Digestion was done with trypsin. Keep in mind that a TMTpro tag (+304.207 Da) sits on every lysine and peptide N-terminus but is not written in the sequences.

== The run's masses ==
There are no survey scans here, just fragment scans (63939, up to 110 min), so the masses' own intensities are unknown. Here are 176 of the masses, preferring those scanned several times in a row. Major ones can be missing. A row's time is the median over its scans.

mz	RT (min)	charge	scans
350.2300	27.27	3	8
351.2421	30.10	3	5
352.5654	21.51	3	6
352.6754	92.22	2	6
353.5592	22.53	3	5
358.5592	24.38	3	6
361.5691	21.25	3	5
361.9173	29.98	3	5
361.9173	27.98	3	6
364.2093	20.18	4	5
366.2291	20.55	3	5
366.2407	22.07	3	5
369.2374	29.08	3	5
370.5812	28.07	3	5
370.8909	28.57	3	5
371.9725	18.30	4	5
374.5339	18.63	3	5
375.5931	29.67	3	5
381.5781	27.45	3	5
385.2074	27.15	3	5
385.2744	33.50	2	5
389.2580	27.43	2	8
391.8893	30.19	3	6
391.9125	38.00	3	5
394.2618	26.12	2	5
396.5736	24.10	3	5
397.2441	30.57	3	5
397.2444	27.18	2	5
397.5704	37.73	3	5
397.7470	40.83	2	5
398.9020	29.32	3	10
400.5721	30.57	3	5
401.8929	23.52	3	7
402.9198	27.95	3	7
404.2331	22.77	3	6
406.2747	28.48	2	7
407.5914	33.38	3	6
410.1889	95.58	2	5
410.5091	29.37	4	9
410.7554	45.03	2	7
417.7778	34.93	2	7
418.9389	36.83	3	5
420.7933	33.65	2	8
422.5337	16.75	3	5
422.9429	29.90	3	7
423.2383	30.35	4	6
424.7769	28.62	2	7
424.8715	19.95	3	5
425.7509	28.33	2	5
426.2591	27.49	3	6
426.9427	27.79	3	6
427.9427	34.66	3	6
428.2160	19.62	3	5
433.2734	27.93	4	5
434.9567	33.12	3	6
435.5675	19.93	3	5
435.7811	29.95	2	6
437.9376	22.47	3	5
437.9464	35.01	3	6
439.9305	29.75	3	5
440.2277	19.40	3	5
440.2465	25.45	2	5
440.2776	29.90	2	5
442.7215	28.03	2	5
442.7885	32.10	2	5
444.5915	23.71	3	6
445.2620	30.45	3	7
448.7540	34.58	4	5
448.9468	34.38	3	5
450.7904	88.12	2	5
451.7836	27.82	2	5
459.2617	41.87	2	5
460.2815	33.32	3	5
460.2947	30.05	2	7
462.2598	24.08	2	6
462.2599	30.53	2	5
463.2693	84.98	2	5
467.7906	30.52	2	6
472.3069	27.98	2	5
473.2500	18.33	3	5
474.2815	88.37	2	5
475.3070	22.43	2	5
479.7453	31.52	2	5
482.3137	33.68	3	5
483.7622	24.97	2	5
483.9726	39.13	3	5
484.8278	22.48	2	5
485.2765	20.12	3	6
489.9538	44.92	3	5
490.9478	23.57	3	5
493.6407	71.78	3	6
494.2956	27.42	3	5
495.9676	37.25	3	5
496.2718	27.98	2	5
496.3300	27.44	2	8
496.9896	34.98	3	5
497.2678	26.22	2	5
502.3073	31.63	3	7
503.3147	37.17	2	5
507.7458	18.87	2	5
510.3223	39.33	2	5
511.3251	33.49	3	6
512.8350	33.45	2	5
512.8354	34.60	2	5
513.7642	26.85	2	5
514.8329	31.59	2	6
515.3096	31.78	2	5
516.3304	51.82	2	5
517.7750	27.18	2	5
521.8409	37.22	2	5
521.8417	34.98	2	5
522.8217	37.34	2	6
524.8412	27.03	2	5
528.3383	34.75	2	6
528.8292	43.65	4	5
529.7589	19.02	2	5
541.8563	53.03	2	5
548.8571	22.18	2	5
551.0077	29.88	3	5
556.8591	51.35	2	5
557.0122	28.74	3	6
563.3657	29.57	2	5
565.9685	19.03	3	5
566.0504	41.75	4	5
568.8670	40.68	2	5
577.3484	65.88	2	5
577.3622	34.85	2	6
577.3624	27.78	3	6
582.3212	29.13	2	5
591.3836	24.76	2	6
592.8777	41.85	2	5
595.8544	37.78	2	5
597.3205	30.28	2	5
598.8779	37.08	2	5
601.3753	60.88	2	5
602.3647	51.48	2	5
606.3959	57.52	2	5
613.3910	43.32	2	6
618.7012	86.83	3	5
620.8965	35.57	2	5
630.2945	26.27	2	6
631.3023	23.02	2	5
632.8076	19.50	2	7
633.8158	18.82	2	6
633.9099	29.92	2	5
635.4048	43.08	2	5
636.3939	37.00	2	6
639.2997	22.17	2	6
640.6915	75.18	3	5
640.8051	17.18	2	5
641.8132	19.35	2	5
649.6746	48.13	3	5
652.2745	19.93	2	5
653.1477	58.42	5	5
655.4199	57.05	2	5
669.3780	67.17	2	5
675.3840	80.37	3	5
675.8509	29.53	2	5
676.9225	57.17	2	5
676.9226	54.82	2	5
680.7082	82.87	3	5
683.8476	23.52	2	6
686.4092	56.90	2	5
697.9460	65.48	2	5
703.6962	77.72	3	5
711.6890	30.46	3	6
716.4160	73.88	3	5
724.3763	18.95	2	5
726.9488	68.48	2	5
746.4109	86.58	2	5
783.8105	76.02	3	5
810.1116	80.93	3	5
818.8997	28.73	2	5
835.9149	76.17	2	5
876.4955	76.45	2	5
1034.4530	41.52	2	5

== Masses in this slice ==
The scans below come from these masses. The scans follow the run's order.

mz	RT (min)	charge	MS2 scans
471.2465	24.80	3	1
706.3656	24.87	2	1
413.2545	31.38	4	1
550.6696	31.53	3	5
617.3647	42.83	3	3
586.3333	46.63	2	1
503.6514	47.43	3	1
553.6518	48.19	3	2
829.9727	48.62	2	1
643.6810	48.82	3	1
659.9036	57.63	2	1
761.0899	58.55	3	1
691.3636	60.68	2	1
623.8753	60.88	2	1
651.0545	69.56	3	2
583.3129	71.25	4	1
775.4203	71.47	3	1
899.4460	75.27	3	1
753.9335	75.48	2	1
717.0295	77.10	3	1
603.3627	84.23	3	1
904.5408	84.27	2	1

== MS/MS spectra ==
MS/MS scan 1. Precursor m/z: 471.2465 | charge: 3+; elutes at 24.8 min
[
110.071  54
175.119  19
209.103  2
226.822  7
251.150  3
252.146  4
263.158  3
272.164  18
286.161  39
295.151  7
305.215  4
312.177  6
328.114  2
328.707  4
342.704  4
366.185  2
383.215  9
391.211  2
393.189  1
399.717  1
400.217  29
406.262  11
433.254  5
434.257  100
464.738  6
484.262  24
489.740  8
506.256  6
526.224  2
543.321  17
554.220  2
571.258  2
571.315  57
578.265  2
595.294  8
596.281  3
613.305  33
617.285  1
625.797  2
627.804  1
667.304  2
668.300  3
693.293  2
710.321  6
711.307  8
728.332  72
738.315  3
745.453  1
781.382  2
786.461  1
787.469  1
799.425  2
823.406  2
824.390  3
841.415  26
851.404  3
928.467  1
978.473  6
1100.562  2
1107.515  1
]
Sequences that fit:
- EHLDETAHR [almost certain]
Marked peaks: y1 at 175.12; y2 at 312.18; y3 at 383.22; y4 at 484.26; y5 at 613.31; y6 at 728.33; y7 at 841.42; y8 at 978.47; y8++ at 489.74; b1 at 434.26; b2 at 571.32; b2++ at 286.16; b3++ at 342.70; b4 at 799.43; b4++ at 400.22; b5 at 928.47; b5++ at 464.74; b7 at 1100.56; y2-NH3 at 295.15; y3-NH3 at 366.19; y5-H2O at 595.29; y5-NH3 at 596.28; y6-H2O at 710.32; y6-NH3 at 711.31; y7-H2O at 823.41; y7-NH3 at 824.39; b4-H2O++ at 391.21; b6-H2O++ at 506.26; a1 at 406.26; a2 at 543.32; internal-AH at 209.10; internal-HL at 251.15; immonium H at 110.07; intact tag at 305.22

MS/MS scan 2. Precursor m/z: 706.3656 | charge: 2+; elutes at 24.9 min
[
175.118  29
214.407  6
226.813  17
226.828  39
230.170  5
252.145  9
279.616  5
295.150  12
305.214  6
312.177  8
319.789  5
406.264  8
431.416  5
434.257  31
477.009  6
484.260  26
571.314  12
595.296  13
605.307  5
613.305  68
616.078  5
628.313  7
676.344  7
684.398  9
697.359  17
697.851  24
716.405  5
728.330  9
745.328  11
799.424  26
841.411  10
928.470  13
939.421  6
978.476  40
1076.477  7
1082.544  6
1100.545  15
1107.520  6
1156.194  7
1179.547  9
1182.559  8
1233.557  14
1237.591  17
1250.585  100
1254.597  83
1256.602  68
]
Same neutral mass as scan 1, in a different charge state and at about the same time. Recurring here: scan 1's b7, y1, y2, y4, y5, y6, y7 and y8.
Sequences that fit:
- EHLDETAHR [almost certain]
Marked peaks: y1 at 175.12; y2 at 312.18; y4 at 484.26; y5 at 613.31; y6 at 728.33; y7 at 841.41; y8 at 978.48; b1 at 434.26; b2 at 571.31; b3 at 684.40; b4 at 799.42; b5 at 928.47; b7 at 1100.55; y2-NH3 at 295.15; y5-H2O at 595.30; b7-H2O at 1082.54; a1 at 406.26; precursor-H2O++ at 697.36; precursor-NH3++ at 697.85; intact tag at 305.21

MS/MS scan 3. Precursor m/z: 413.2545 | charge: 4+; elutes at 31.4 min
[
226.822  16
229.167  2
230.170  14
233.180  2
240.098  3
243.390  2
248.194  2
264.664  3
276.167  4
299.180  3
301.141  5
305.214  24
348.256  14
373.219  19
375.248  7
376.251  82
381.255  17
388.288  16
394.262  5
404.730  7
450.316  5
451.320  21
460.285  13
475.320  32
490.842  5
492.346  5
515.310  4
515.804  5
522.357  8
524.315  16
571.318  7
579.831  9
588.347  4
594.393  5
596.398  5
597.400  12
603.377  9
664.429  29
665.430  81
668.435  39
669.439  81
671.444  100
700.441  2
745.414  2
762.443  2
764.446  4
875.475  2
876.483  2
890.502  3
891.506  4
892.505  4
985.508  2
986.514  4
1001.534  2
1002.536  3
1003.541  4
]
Sequences that fit:
- AVQQNKPTR [almost certain]
Marked peaks: y2 at 276.17; y3 at 373.22; y5++ at 460.29; y6++ at 524.32; y7++ at 588.35; b1 at 376.25; b2 at 475.32; b3 at 603.38; y4-H2O++ at 394.26; y6-H2O++ at 515.31; y6-NH3++ at 515.80; y7-NH3++ at 579.83; a1 at 348.26; intact tag at 305.21

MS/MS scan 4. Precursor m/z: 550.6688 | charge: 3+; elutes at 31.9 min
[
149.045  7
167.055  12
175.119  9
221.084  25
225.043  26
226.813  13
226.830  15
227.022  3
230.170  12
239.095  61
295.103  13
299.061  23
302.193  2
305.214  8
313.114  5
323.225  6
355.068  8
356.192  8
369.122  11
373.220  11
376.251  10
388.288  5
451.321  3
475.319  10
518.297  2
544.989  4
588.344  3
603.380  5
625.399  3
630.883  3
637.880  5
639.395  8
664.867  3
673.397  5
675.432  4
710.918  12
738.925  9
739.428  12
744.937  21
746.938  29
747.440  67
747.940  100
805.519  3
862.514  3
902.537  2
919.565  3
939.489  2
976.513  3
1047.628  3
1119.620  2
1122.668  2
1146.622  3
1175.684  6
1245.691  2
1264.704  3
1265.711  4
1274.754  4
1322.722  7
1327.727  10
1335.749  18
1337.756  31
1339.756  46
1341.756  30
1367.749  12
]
The same neutral mass as scan 3, at another charge. Recurring here: scan 3's b1, b2, b3, y3 and y7++.
Sequences that fit:
- AVQQNKPTR [highly likely]
Marked peaks: y1 at 175.12; y3 at 373.22; y4 at 805.52; y5 at 919.57; y6 at 1047.63; y7 at 1175.68; y7++ at 588.34; y8 at 1274.75; y8++ at 637.88; b1 at 376.25; b2 at 475.32; b3 at 603.38; b6++ at 639.40; y3-NH3 at 356.19; y5-NH3 at 902.54; b6-NH3++ at 630.88; precursor-NH3+++ at 544.99; intact tag at 305.21

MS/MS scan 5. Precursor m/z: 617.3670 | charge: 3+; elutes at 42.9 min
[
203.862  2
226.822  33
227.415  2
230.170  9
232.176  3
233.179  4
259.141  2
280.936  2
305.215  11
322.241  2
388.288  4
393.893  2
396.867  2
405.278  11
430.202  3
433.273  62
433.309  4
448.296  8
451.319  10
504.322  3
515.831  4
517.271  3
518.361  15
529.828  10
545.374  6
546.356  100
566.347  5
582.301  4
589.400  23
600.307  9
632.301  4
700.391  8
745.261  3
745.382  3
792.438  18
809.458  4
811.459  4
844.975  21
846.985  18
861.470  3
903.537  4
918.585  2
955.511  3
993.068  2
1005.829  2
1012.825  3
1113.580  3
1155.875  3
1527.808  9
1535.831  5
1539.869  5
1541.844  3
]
Sequences that fit:
- KGTYPEDK [highly likely]
Marked peaks: y1 at 451.32; y2 at 566.35; y4 at 792.44; y5 at 955.51; y7 at 1113.58; b3++ at 448.30; b4++ at 529.83; b7++ at 700.39; y1-H2O at 433.31; intact tag at 305.22

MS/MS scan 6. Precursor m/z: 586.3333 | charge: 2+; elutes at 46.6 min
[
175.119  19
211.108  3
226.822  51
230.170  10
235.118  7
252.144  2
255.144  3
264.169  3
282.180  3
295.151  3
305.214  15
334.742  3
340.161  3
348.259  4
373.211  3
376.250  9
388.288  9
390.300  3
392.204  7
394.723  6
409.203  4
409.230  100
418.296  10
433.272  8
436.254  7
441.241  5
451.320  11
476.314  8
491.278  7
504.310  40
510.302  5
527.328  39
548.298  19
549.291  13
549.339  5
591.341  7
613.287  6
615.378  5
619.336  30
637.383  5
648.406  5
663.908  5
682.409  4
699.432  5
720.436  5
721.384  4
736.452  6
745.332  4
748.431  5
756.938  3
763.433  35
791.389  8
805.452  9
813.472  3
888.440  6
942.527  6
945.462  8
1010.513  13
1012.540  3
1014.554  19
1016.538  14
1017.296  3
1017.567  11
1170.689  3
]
Sequences that fit:
- LMVDPHR [highly likely]
Marked peaks: y1 at 175.12; y3 at 409.23; b1 at 418.30; b2 at 549.34; b3 at 648.41; b4 at 763.43; y2-NH3 at 295.15; y3-NH3 at 392.20; a1 at 390.30; intact tag at 305.21
Likely interfering peptide: AGAPFGPGANPM[Oxidation]HGR, 3+, precursor 586.30. Ions: b2 at 433.27; b3 at 504.31; y5 at 613.29; b5 at 748.43; b6 at 805.45

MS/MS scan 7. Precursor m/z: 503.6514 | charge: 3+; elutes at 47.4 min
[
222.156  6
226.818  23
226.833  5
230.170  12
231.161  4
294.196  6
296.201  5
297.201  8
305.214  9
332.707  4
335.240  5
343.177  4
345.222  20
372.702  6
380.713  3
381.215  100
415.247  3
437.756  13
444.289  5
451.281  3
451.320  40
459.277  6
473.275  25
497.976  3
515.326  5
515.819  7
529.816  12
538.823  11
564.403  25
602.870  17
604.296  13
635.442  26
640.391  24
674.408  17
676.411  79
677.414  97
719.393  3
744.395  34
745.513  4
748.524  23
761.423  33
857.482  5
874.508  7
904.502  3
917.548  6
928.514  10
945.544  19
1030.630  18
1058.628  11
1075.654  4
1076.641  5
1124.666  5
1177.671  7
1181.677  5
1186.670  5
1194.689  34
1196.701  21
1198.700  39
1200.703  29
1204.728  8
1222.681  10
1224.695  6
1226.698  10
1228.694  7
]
Sequences that fit:
- RANDIALK [almost certain]
Marked peaks: y1 at 451.32; y2 at 564.40; y3 at 635.44; y4 at 748.52; b1++ at 231.16; b4 at 761.42; b4++ at 381.22; b5 at 874.51; b5++ at 437.76; b6 at 945.54; b6++ at 473.28; b7 at 1058.63; b7++ at 529.82; y7-H2O at 1030.63; y7-H2O++ at 515.82; b2-NH3 at 515.33; b4-NH3 at 744.40; b4-NH3++ at 372.70; b5-NH3 at 857.48; b6-NH3 at 928.51; a6 at 917.55; precursor-NH3+++ at 497.98; intact tag at 305.21

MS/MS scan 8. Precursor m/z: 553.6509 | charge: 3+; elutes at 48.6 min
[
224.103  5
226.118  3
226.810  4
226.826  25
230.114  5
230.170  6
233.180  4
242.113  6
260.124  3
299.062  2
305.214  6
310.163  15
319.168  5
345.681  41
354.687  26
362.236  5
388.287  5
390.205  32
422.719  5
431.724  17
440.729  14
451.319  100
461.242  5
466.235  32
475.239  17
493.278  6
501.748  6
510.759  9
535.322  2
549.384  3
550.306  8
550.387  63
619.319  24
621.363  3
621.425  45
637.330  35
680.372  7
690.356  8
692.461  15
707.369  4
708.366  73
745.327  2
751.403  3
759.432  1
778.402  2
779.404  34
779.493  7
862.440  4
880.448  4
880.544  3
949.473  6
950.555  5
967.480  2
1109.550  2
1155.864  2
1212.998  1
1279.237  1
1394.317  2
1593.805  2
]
Sequences that fit:
- GMGSAATSAAVK [almost certain]
Marked peaks: y1 at 451.32; y2 at 550.39; y3 at 621.43; y4 at 692.46; y5 at 779.49; y6 at 880.54; b1 at 362.24; b2 at 493.28; b4 at 637.33; b5 at 708.37; b6 at 779.40; b7 at 880.45; b8 at 967.48; b10 at 1109.55; b4-H2O at 619.32; b5-H2O at 690.36; b7-H2O at 862.44; b8-H2O at 949.47; a5 at 680.37; internal-SAA at 230.11; internal-ATS-H2O at 242.11; internal-ATS at 260.12; intact tag at 305.21

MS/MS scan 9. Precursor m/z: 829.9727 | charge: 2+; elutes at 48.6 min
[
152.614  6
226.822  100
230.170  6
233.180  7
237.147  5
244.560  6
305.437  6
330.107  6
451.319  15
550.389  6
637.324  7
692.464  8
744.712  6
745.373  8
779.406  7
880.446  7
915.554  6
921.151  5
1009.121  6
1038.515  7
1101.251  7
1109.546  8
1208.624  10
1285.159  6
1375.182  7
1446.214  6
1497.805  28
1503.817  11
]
Same neutral mass as scan 8, in a different charge state and at about the same time. Shared peaks include that scan's b4, b6, b7, b10, y1, y2 and y4.
Sequences that fit:
- GMGSAATSAAVK [almost certain]
Marked peaks: y1 at 451.32; y2 at 550.39; y4 at 692.46; b4 at 637.32; b6 at 779.41; b7 at 880.45; b9 at 1038.52; b10 at 1109.55; b11 at 1208.62

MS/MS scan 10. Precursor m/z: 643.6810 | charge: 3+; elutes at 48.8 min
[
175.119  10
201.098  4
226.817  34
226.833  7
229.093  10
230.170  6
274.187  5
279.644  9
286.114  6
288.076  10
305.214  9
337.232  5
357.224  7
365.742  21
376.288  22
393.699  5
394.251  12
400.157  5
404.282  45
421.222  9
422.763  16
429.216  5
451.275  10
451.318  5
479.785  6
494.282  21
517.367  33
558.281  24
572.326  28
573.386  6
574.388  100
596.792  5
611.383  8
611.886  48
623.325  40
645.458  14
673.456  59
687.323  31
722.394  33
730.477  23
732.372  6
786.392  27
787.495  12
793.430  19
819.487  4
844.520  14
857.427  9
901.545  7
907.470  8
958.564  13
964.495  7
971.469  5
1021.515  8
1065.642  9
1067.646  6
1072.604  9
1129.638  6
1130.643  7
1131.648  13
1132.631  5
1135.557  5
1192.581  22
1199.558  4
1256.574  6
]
Sequences that fit:
- VIGVGGGGGNAVEHM[Oxidation]VR [almost certain]
Marked peaks: y1 at 175.12; y2 at 274.19; y3 at 421.22; y4 at 558.28; y4++ at 279.64; y5 at 687.32; y6 at 786.39; y6++ at 393.70; y7 at 857.43; y7++ at 429.22; y8 at 971.47; y12 at 1199.56; y13 at 1256.57; b1 at 404.28; b2 at 517.37; b3 at 574.39; b4 at 673.46; b5 at 730.48; b6 at 787.50; b7 at 844.52; b8 at 901.55; b9 at 958.56; b10 at 1072.60; y3-CH4SO at 357.22; y4-CH4SO at 494.28; y5-CH4SO at 623.33; y6-CH4SO at 722.39; y7-CH4SO at 793.43; y8-CH4SO at 907.47; y9-CH4SO at 964.50; y10-CH4SO at 1021.52; y12-CH4SO at 1135.56; y13-CH4SO at 1192.58; a1 at 376.29; a4 at 645.46; internal-GGN at 229.09; internal-GGGN at 286.11; intact tag at 305.21

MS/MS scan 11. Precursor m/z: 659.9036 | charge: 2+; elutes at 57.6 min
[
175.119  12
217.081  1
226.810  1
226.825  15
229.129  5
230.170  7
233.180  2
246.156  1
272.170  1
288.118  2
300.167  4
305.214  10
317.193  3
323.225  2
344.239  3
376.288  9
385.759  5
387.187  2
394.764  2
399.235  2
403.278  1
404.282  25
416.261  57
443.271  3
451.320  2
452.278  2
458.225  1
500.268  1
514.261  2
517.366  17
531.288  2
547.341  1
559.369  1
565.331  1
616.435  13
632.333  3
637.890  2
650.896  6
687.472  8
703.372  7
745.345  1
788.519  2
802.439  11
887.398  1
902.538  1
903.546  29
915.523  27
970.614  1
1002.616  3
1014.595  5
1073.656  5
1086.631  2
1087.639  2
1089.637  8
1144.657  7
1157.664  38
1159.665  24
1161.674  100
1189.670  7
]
Sequences that fit:
- VIVATDVAAR [about even]
- VLVATDVAAR [about even]
These differ only by I and L, which have the same mass.
Marked peaks, assuming the first: y1 at 175.12; y2 at 246.16; y3 at 317.19; y4 at 416.26; y5 at 531.29; y6 at 632.33; y7 at 703.37; y8 at 802.44; y9 at 915.52; b1 at 404.28; b2 at 517.37; b3 at 616.44; b4 at 687.47; b5 at 788.52; b6 at 903.55; b7 at 1002.62; b8 at 1073.66; y2-NH3 at 229.13; y3-NH3 at 300.17; y4-NH3 at 399.24; y5-NH3 at 514.26; a1 at 376.29; precursor-H2O++ at 650.90; internal-TD at 217.08; internal-ATD at 288.12; internal-VATD at 387.19; intact tag at 305.21

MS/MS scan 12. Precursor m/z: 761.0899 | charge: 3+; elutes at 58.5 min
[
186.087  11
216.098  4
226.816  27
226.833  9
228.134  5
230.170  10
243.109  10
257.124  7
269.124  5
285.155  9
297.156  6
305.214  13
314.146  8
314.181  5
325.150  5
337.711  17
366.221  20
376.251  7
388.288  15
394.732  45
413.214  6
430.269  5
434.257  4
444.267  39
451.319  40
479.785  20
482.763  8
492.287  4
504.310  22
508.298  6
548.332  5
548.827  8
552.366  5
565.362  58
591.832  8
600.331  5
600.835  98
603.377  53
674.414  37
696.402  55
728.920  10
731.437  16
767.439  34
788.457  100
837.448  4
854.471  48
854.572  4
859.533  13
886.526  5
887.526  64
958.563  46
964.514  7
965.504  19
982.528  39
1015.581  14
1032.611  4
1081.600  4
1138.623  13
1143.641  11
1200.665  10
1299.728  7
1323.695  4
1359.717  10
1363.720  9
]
Sequences that fit:
- AGAVAGGVAGQGVQSAMNK [almost certain]
Marked peaks: y1 at 451.32; y2 at 565.36; y3 at 696.40; y4 at 767.44; y5 at 854.47; y6 at 982.53; y7 at 1081.60; y8 at 1138.62; y10 at 1323.70; b1 at 376.25; b3 at 504.31; b4 at 603.38; b5 at 674.41; b6 at 731.44; b7 at 788.46; b8 at 887.53; b9 at 958.56; b10 at 1015.58; b11 at 1143.64; b12 at 1200.67; b13 at 1299.73; y2-NH3 at 548.33; y5-NH3 at 837.45; y6-H2O at 964.51; y6-NH3 at 965.50; y6-H2O++ at 482.76; a8 at 859.53; internal-GQ at 186.09; internal-QS at 216.10; internal-VQ at 228.13; internal-GQG at 243.11; internal-AGQ at 257.12; internal-QGV at 285.16; internal-AGQG at 314.15; internal-QGVQ at 413.21; intact tag at 305.21

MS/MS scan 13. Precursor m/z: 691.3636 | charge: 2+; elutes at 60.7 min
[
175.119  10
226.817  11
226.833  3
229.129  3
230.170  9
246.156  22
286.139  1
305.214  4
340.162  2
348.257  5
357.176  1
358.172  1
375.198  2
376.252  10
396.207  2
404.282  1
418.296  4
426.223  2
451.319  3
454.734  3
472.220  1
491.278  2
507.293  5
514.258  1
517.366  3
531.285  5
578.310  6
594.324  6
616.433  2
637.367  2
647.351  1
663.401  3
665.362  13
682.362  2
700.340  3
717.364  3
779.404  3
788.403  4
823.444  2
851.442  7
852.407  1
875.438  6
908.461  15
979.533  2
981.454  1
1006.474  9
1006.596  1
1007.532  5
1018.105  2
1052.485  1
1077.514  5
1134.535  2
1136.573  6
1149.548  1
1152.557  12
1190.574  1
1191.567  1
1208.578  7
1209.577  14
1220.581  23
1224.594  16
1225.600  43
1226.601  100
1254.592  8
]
Sequences that fit:
- AMSAWGVEAR [almost certain]
Marked peaks: y1 at 175.12; y2 at 246.16; y3 at 375.20; y5 at 531.29; y6 at 717.36; y7 at 788.40; y8 at 875.44; y9 at 1006.47; b1 at 376.25; b2 at 507.29; b3 at 594.32; b4 at 665.36; b5 at 851.44; b6 at 908.46; b7 at 1007.53; b8 at 1136.57; y2-NH3 at 229.13; y3-NH3 at 358.17; y5-NH3 at 514.26; y6-NH3 at 700.34; b4-H2O at 647.35; a1 at 348.26; a4 at 637.37; a5 at 823.44; a7 at 979.53; precursor-H2O++ at 682.36; internal-GVE at 286.14; internal-GVEA at 357.18; internal-WGVE at 472.22; intact tag at 305.21

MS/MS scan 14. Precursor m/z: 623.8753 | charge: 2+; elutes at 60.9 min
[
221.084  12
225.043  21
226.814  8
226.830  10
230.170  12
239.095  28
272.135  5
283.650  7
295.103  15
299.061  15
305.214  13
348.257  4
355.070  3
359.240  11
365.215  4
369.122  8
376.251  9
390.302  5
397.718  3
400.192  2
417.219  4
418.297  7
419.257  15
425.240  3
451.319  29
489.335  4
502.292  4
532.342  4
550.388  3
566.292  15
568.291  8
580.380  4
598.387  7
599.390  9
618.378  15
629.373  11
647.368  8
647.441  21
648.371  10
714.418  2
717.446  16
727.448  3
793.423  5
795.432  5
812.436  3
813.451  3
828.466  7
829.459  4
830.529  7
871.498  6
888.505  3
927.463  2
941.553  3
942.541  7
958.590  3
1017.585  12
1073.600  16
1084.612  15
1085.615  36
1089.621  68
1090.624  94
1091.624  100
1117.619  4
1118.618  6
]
Sequences that fit:
- ALEVLQNR [highly likely]
Marked peaks: y3 at 417.22; y5 at 629.37; y7 at 871.50; b1 at 376.25; b2 at 489.34; b3 at 618.38; b4 at 717.45; b5 at 830.53; b6 at 958.59; y2-NH3 at 272.14; y3-NH3 at 400.19; b6-NH3 at 941.55; a1 at 348.26; intact tag at 305.21

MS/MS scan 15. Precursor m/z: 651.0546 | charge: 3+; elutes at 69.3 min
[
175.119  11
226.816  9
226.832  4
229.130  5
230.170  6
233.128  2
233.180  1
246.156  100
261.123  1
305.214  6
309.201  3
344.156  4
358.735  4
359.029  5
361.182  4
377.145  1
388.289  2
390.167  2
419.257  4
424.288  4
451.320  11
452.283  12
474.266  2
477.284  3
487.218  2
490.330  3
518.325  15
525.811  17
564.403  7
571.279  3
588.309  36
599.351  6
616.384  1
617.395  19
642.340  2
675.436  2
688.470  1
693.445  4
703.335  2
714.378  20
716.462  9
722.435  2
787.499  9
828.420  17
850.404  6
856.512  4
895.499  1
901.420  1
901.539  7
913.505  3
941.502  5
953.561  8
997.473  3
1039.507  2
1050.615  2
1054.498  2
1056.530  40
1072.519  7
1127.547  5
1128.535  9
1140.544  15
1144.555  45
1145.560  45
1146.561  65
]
Sequences that fit:
- NVVVANPPYELK [almost certain]
Marked peaks: y1 at 451.32; y2 at 564.40; y3 at 693.45; y4 at 856.51; y5 at 953.56; y5++ at 477.28; y6 at 1050.62; y6++ at 525.81; b1 at 419.26; b2 at 518.33; b3 at 617.40; b4 at 716.46; b5 at 787.50; b6 at 901.54; y3-H2O at 675.44; a2 at 490.33; a4 at 688.47; intact tag at 305.21
Likely interfering peptide: FFDNIDAR, 2+, precursor 651.34. Ions: y1 at 175.12; y2 at 246.16; y3 at 361.18; y4 at 474.27; y5 at 588.31; b2 at 599.35; y6 at 703.34; b3 at 714.38; b4 at 828.42; y7 at 850.40; b5 at 941.50; b6 at 1056.53

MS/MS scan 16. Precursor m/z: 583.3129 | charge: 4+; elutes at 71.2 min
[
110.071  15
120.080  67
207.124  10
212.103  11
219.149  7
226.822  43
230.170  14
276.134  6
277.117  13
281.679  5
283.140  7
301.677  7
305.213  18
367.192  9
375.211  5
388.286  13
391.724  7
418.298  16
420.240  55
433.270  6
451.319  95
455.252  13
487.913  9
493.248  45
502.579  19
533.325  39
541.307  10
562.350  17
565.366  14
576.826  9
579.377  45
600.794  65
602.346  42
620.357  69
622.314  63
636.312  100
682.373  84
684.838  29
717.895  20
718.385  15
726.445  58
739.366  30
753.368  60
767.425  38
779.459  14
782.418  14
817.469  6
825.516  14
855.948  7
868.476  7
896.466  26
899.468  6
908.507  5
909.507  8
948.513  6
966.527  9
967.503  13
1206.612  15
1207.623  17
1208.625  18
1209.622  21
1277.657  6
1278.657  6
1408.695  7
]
Sequences that fit: not identified

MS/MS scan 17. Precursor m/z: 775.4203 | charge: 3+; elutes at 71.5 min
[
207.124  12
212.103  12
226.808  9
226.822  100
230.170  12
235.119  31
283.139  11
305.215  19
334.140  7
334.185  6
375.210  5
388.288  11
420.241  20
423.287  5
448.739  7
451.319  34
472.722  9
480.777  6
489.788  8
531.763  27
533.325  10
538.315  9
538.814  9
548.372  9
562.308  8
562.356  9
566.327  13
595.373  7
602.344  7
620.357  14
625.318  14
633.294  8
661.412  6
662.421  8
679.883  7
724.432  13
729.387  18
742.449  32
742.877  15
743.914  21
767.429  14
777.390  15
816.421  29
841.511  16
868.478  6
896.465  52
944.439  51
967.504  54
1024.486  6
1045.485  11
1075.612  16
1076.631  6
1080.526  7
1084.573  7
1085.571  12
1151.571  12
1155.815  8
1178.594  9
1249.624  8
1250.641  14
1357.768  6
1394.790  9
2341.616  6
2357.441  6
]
Sequences that fit: unknown

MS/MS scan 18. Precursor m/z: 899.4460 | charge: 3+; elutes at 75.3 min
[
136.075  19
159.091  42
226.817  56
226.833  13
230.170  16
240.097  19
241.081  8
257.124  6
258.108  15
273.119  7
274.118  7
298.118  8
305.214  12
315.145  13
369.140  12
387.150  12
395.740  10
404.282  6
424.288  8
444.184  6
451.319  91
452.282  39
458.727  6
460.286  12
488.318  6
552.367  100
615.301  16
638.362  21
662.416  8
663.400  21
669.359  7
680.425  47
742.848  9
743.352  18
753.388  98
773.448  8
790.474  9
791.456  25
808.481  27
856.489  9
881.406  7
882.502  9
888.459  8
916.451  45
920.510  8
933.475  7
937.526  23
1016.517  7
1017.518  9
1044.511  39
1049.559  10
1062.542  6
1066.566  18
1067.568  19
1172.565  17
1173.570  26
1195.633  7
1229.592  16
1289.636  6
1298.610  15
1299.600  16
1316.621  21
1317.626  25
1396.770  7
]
Sequences that fit:
- FWDYQQGSWQEEQQTK [almost certain]
Marked peaks: y1 at 451.32; y2 at 552.37; y3 at 680.43; y4 at 808.48; y5 at 937.53; y6 at 1066.57; b1 at 452.28; b2 at 638.36; b3 at 753.39; b4 at 916.45; b5 at 1044.51; b6 at 1172.57; b7 at 1229.59; b8 at 1316.62; y3-H2O at 662.42; y3-NH3 at 663.40; y4-H2O at 790.47; y4-NH3 at 791.46; y4-H2O++ at 395.74; b8-H2O at 1298.61; b8-NH3 at 1299.60; a1 at 424.29; a4 at 888.46; a5 at 1016.52; internal-QE-H2O at 240.10; internal-QQ at 257.12; internal-QE at 258.11; internal-QGS at 273.12; internal-SW at 274.12; internal-WQ at 315.15; internal-QEE-H2O at 369.14; internal-QEE at 387.15; internal-WQE at 444.18; immonium Y at 136.08; immonium W at 159.09; intact tag at 305.21; a5 13C at 1017.52; y6 13C at 1067.57; b8 13C at 1317.63

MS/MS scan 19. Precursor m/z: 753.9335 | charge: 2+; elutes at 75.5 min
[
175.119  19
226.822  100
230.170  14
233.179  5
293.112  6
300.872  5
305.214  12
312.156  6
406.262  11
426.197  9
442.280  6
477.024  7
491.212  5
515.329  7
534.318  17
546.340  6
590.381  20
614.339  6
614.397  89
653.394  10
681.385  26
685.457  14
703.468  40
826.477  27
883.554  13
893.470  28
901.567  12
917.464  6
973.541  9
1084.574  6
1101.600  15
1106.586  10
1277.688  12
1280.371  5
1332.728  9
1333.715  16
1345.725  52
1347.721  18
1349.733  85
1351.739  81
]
Sequences that fit:
- TQFPDVNILR [almost certain]
Marked peaks: y1 at 175.12; y4 at 515.33; y5 at 614.40; y7 at 826.48; y8 at 973.54; y9 at 1101.60; b1 at 406.26; b2 at 534.32; b3 at 681.39; b5 at 893.47; b7 at 1106.59; b9 at 1332.73; y9-NH3 at 1084.57; a3 at 653.39; internal-PDV at 312.16; internal-PDVN at 426.20; intact tag at 305.21

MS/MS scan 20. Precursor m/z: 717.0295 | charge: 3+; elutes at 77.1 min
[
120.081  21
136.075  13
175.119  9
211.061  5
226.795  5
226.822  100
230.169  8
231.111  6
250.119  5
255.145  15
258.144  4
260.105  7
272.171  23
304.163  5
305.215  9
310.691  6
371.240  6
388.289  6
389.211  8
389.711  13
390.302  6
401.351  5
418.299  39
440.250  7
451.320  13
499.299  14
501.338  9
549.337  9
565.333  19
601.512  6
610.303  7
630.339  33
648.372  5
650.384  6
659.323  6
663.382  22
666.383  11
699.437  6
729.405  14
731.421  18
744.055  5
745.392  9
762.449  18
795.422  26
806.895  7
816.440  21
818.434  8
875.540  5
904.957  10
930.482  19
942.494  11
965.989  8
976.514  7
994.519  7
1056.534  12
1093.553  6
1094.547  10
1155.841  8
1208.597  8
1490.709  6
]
Sequences that fit:
- LM[Oxidation]TEFNYNSVMQVPR [almost certain]
Marked peaks: y1 at 175.12; y2 at 272.17; y3 at 371.24; y4 at 499.30; y5 at 630.34; y6 at 729.41; y7 at 816.44; y8 at 930.48; y9 at 1093.55; b1 at 418.30; b2 at 565.33; b3 at 666.38; b4 at 795.42; b5 at 942.49; b6 at 1056.53; y2-NH3 at 255.15; b2-CH4SO at 501.34; b3-H2O at 648.37; b4-CH4SO at 731.42; a1 at 390.30; internal-MQ at 260.11; immonium F at 120.08; immonium Y at 136.08; intact tag at 305.22

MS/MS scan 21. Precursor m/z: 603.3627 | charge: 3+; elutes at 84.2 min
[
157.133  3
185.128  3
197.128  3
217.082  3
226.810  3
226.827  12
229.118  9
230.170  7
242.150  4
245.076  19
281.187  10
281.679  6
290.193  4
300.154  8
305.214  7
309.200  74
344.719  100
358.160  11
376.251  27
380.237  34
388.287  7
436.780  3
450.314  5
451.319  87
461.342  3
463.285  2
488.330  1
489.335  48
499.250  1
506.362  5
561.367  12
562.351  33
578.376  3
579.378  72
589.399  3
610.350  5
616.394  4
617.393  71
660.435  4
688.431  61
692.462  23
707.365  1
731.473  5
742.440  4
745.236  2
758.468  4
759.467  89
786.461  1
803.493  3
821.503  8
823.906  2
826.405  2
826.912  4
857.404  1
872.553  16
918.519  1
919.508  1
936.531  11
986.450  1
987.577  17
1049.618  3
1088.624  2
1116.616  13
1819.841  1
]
Sequences that fit:
- AIQAALDELQK [almost certain]
Marked peaks: y1 at 451.32; y2 at 579.38; y2++ at 290.19; y3 at 692.46; y4 at 821.50; y5 at 936.53; y6 at 1049.62; b1 at 376.25; b2 at 489.34; b3 at 617.39; b4 at 688.43; b5 at 759.47; b6 at 872.55; b7 at 987.58; b8 at 1116.62; y2-H2O at 561.37; y2-NH3 at 562.35; y2-NH3++ at 281.68; y4-H2O at 803.49; y5-H2O at 918.52; y5-NH3 at 919.51; b5-NH3 at 742.44; a2 at 461.34; a3 at 589.40; a4 at 660.44; a5 at 731.47; a8 at 1088.62; internal-AL-CO at 157.13; internal-AL at 185.13; internal-DE-CO at 217.08; internal-LD at 229.12; internal-IQ at 242.15; internal-DE at 245.08; internal-ALD at 300.15; internal-LDE at 358.16; intact tag at 305.21

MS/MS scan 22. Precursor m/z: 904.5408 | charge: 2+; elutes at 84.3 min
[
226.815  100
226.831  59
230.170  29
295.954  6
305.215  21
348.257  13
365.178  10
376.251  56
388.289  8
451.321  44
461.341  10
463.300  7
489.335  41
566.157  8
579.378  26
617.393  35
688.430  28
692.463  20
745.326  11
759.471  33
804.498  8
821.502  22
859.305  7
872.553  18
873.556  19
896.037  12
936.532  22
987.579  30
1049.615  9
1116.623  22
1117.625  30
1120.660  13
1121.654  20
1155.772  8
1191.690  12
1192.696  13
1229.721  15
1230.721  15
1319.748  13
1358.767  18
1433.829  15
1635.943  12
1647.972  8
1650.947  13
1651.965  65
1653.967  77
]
The same neutral mass as scan 21, at another charge and at about the same time. The peaks in common include that scan's b7, b8, y1, y2, y3, y4, y5 and y6.
Sequences that fit:
- AIQAALDELQK [almost certain]
Marked peaks: y1 at 451.32; y2 at 579.38; y3 at 692.46; y4 at 821.50; y5 at 936.53; y6 at 1049.62; y7 at 1120.66; y8 at 1191.69; y9 at 1319.75; b1 at 376.25; b2 at 489.34; b3 at 617.39; b4 at 688.43; b5 at 759.47; b6 at 872.55; b7 at 987.58; b8 at 1116.62; a1 at 348.26; a2 at 461.34; precursor-NH3++ at 896.04; intact tag at 305.22; b6 13C at 873.56; b8 13C at 1117.63; y8 13C at 1192.70

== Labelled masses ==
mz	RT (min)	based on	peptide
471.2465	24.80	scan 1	EHLDETAHR
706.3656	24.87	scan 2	EHLDETAHR
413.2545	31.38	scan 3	AVQQNKPTR
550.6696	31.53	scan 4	AVQQNKPTR
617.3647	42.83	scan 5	KGTYPEDK
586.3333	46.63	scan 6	LMVDPHR
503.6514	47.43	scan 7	RANDIALK
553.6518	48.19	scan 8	GMGSAATSAAVK
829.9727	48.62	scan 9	GMGSAATSAAVK
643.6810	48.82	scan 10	VIGVGGGGGNAVEHM[Oxidation]VR
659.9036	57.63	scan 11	VIVATDVAAR (I or L uncertain)
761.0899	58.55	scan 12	AGAVAGGVAGQGVQSAMNK
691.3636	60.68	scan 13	AMSAWGVEAR
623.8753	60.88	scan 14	ALEVLQNR
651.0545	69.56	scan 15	NVVVANPPYELK
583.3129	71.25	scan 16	not assigned
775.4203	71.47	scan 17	not assigned
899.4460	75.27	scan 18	FWDYQQGSWQEEQQTK
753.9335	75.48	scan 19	TQFPDVNILR
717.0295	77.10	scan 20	LM[Oxidation]TEFNYNSVMQVPR
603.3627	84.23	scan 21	AIQAALDELQK
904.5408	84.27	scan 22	AIQAALDELQK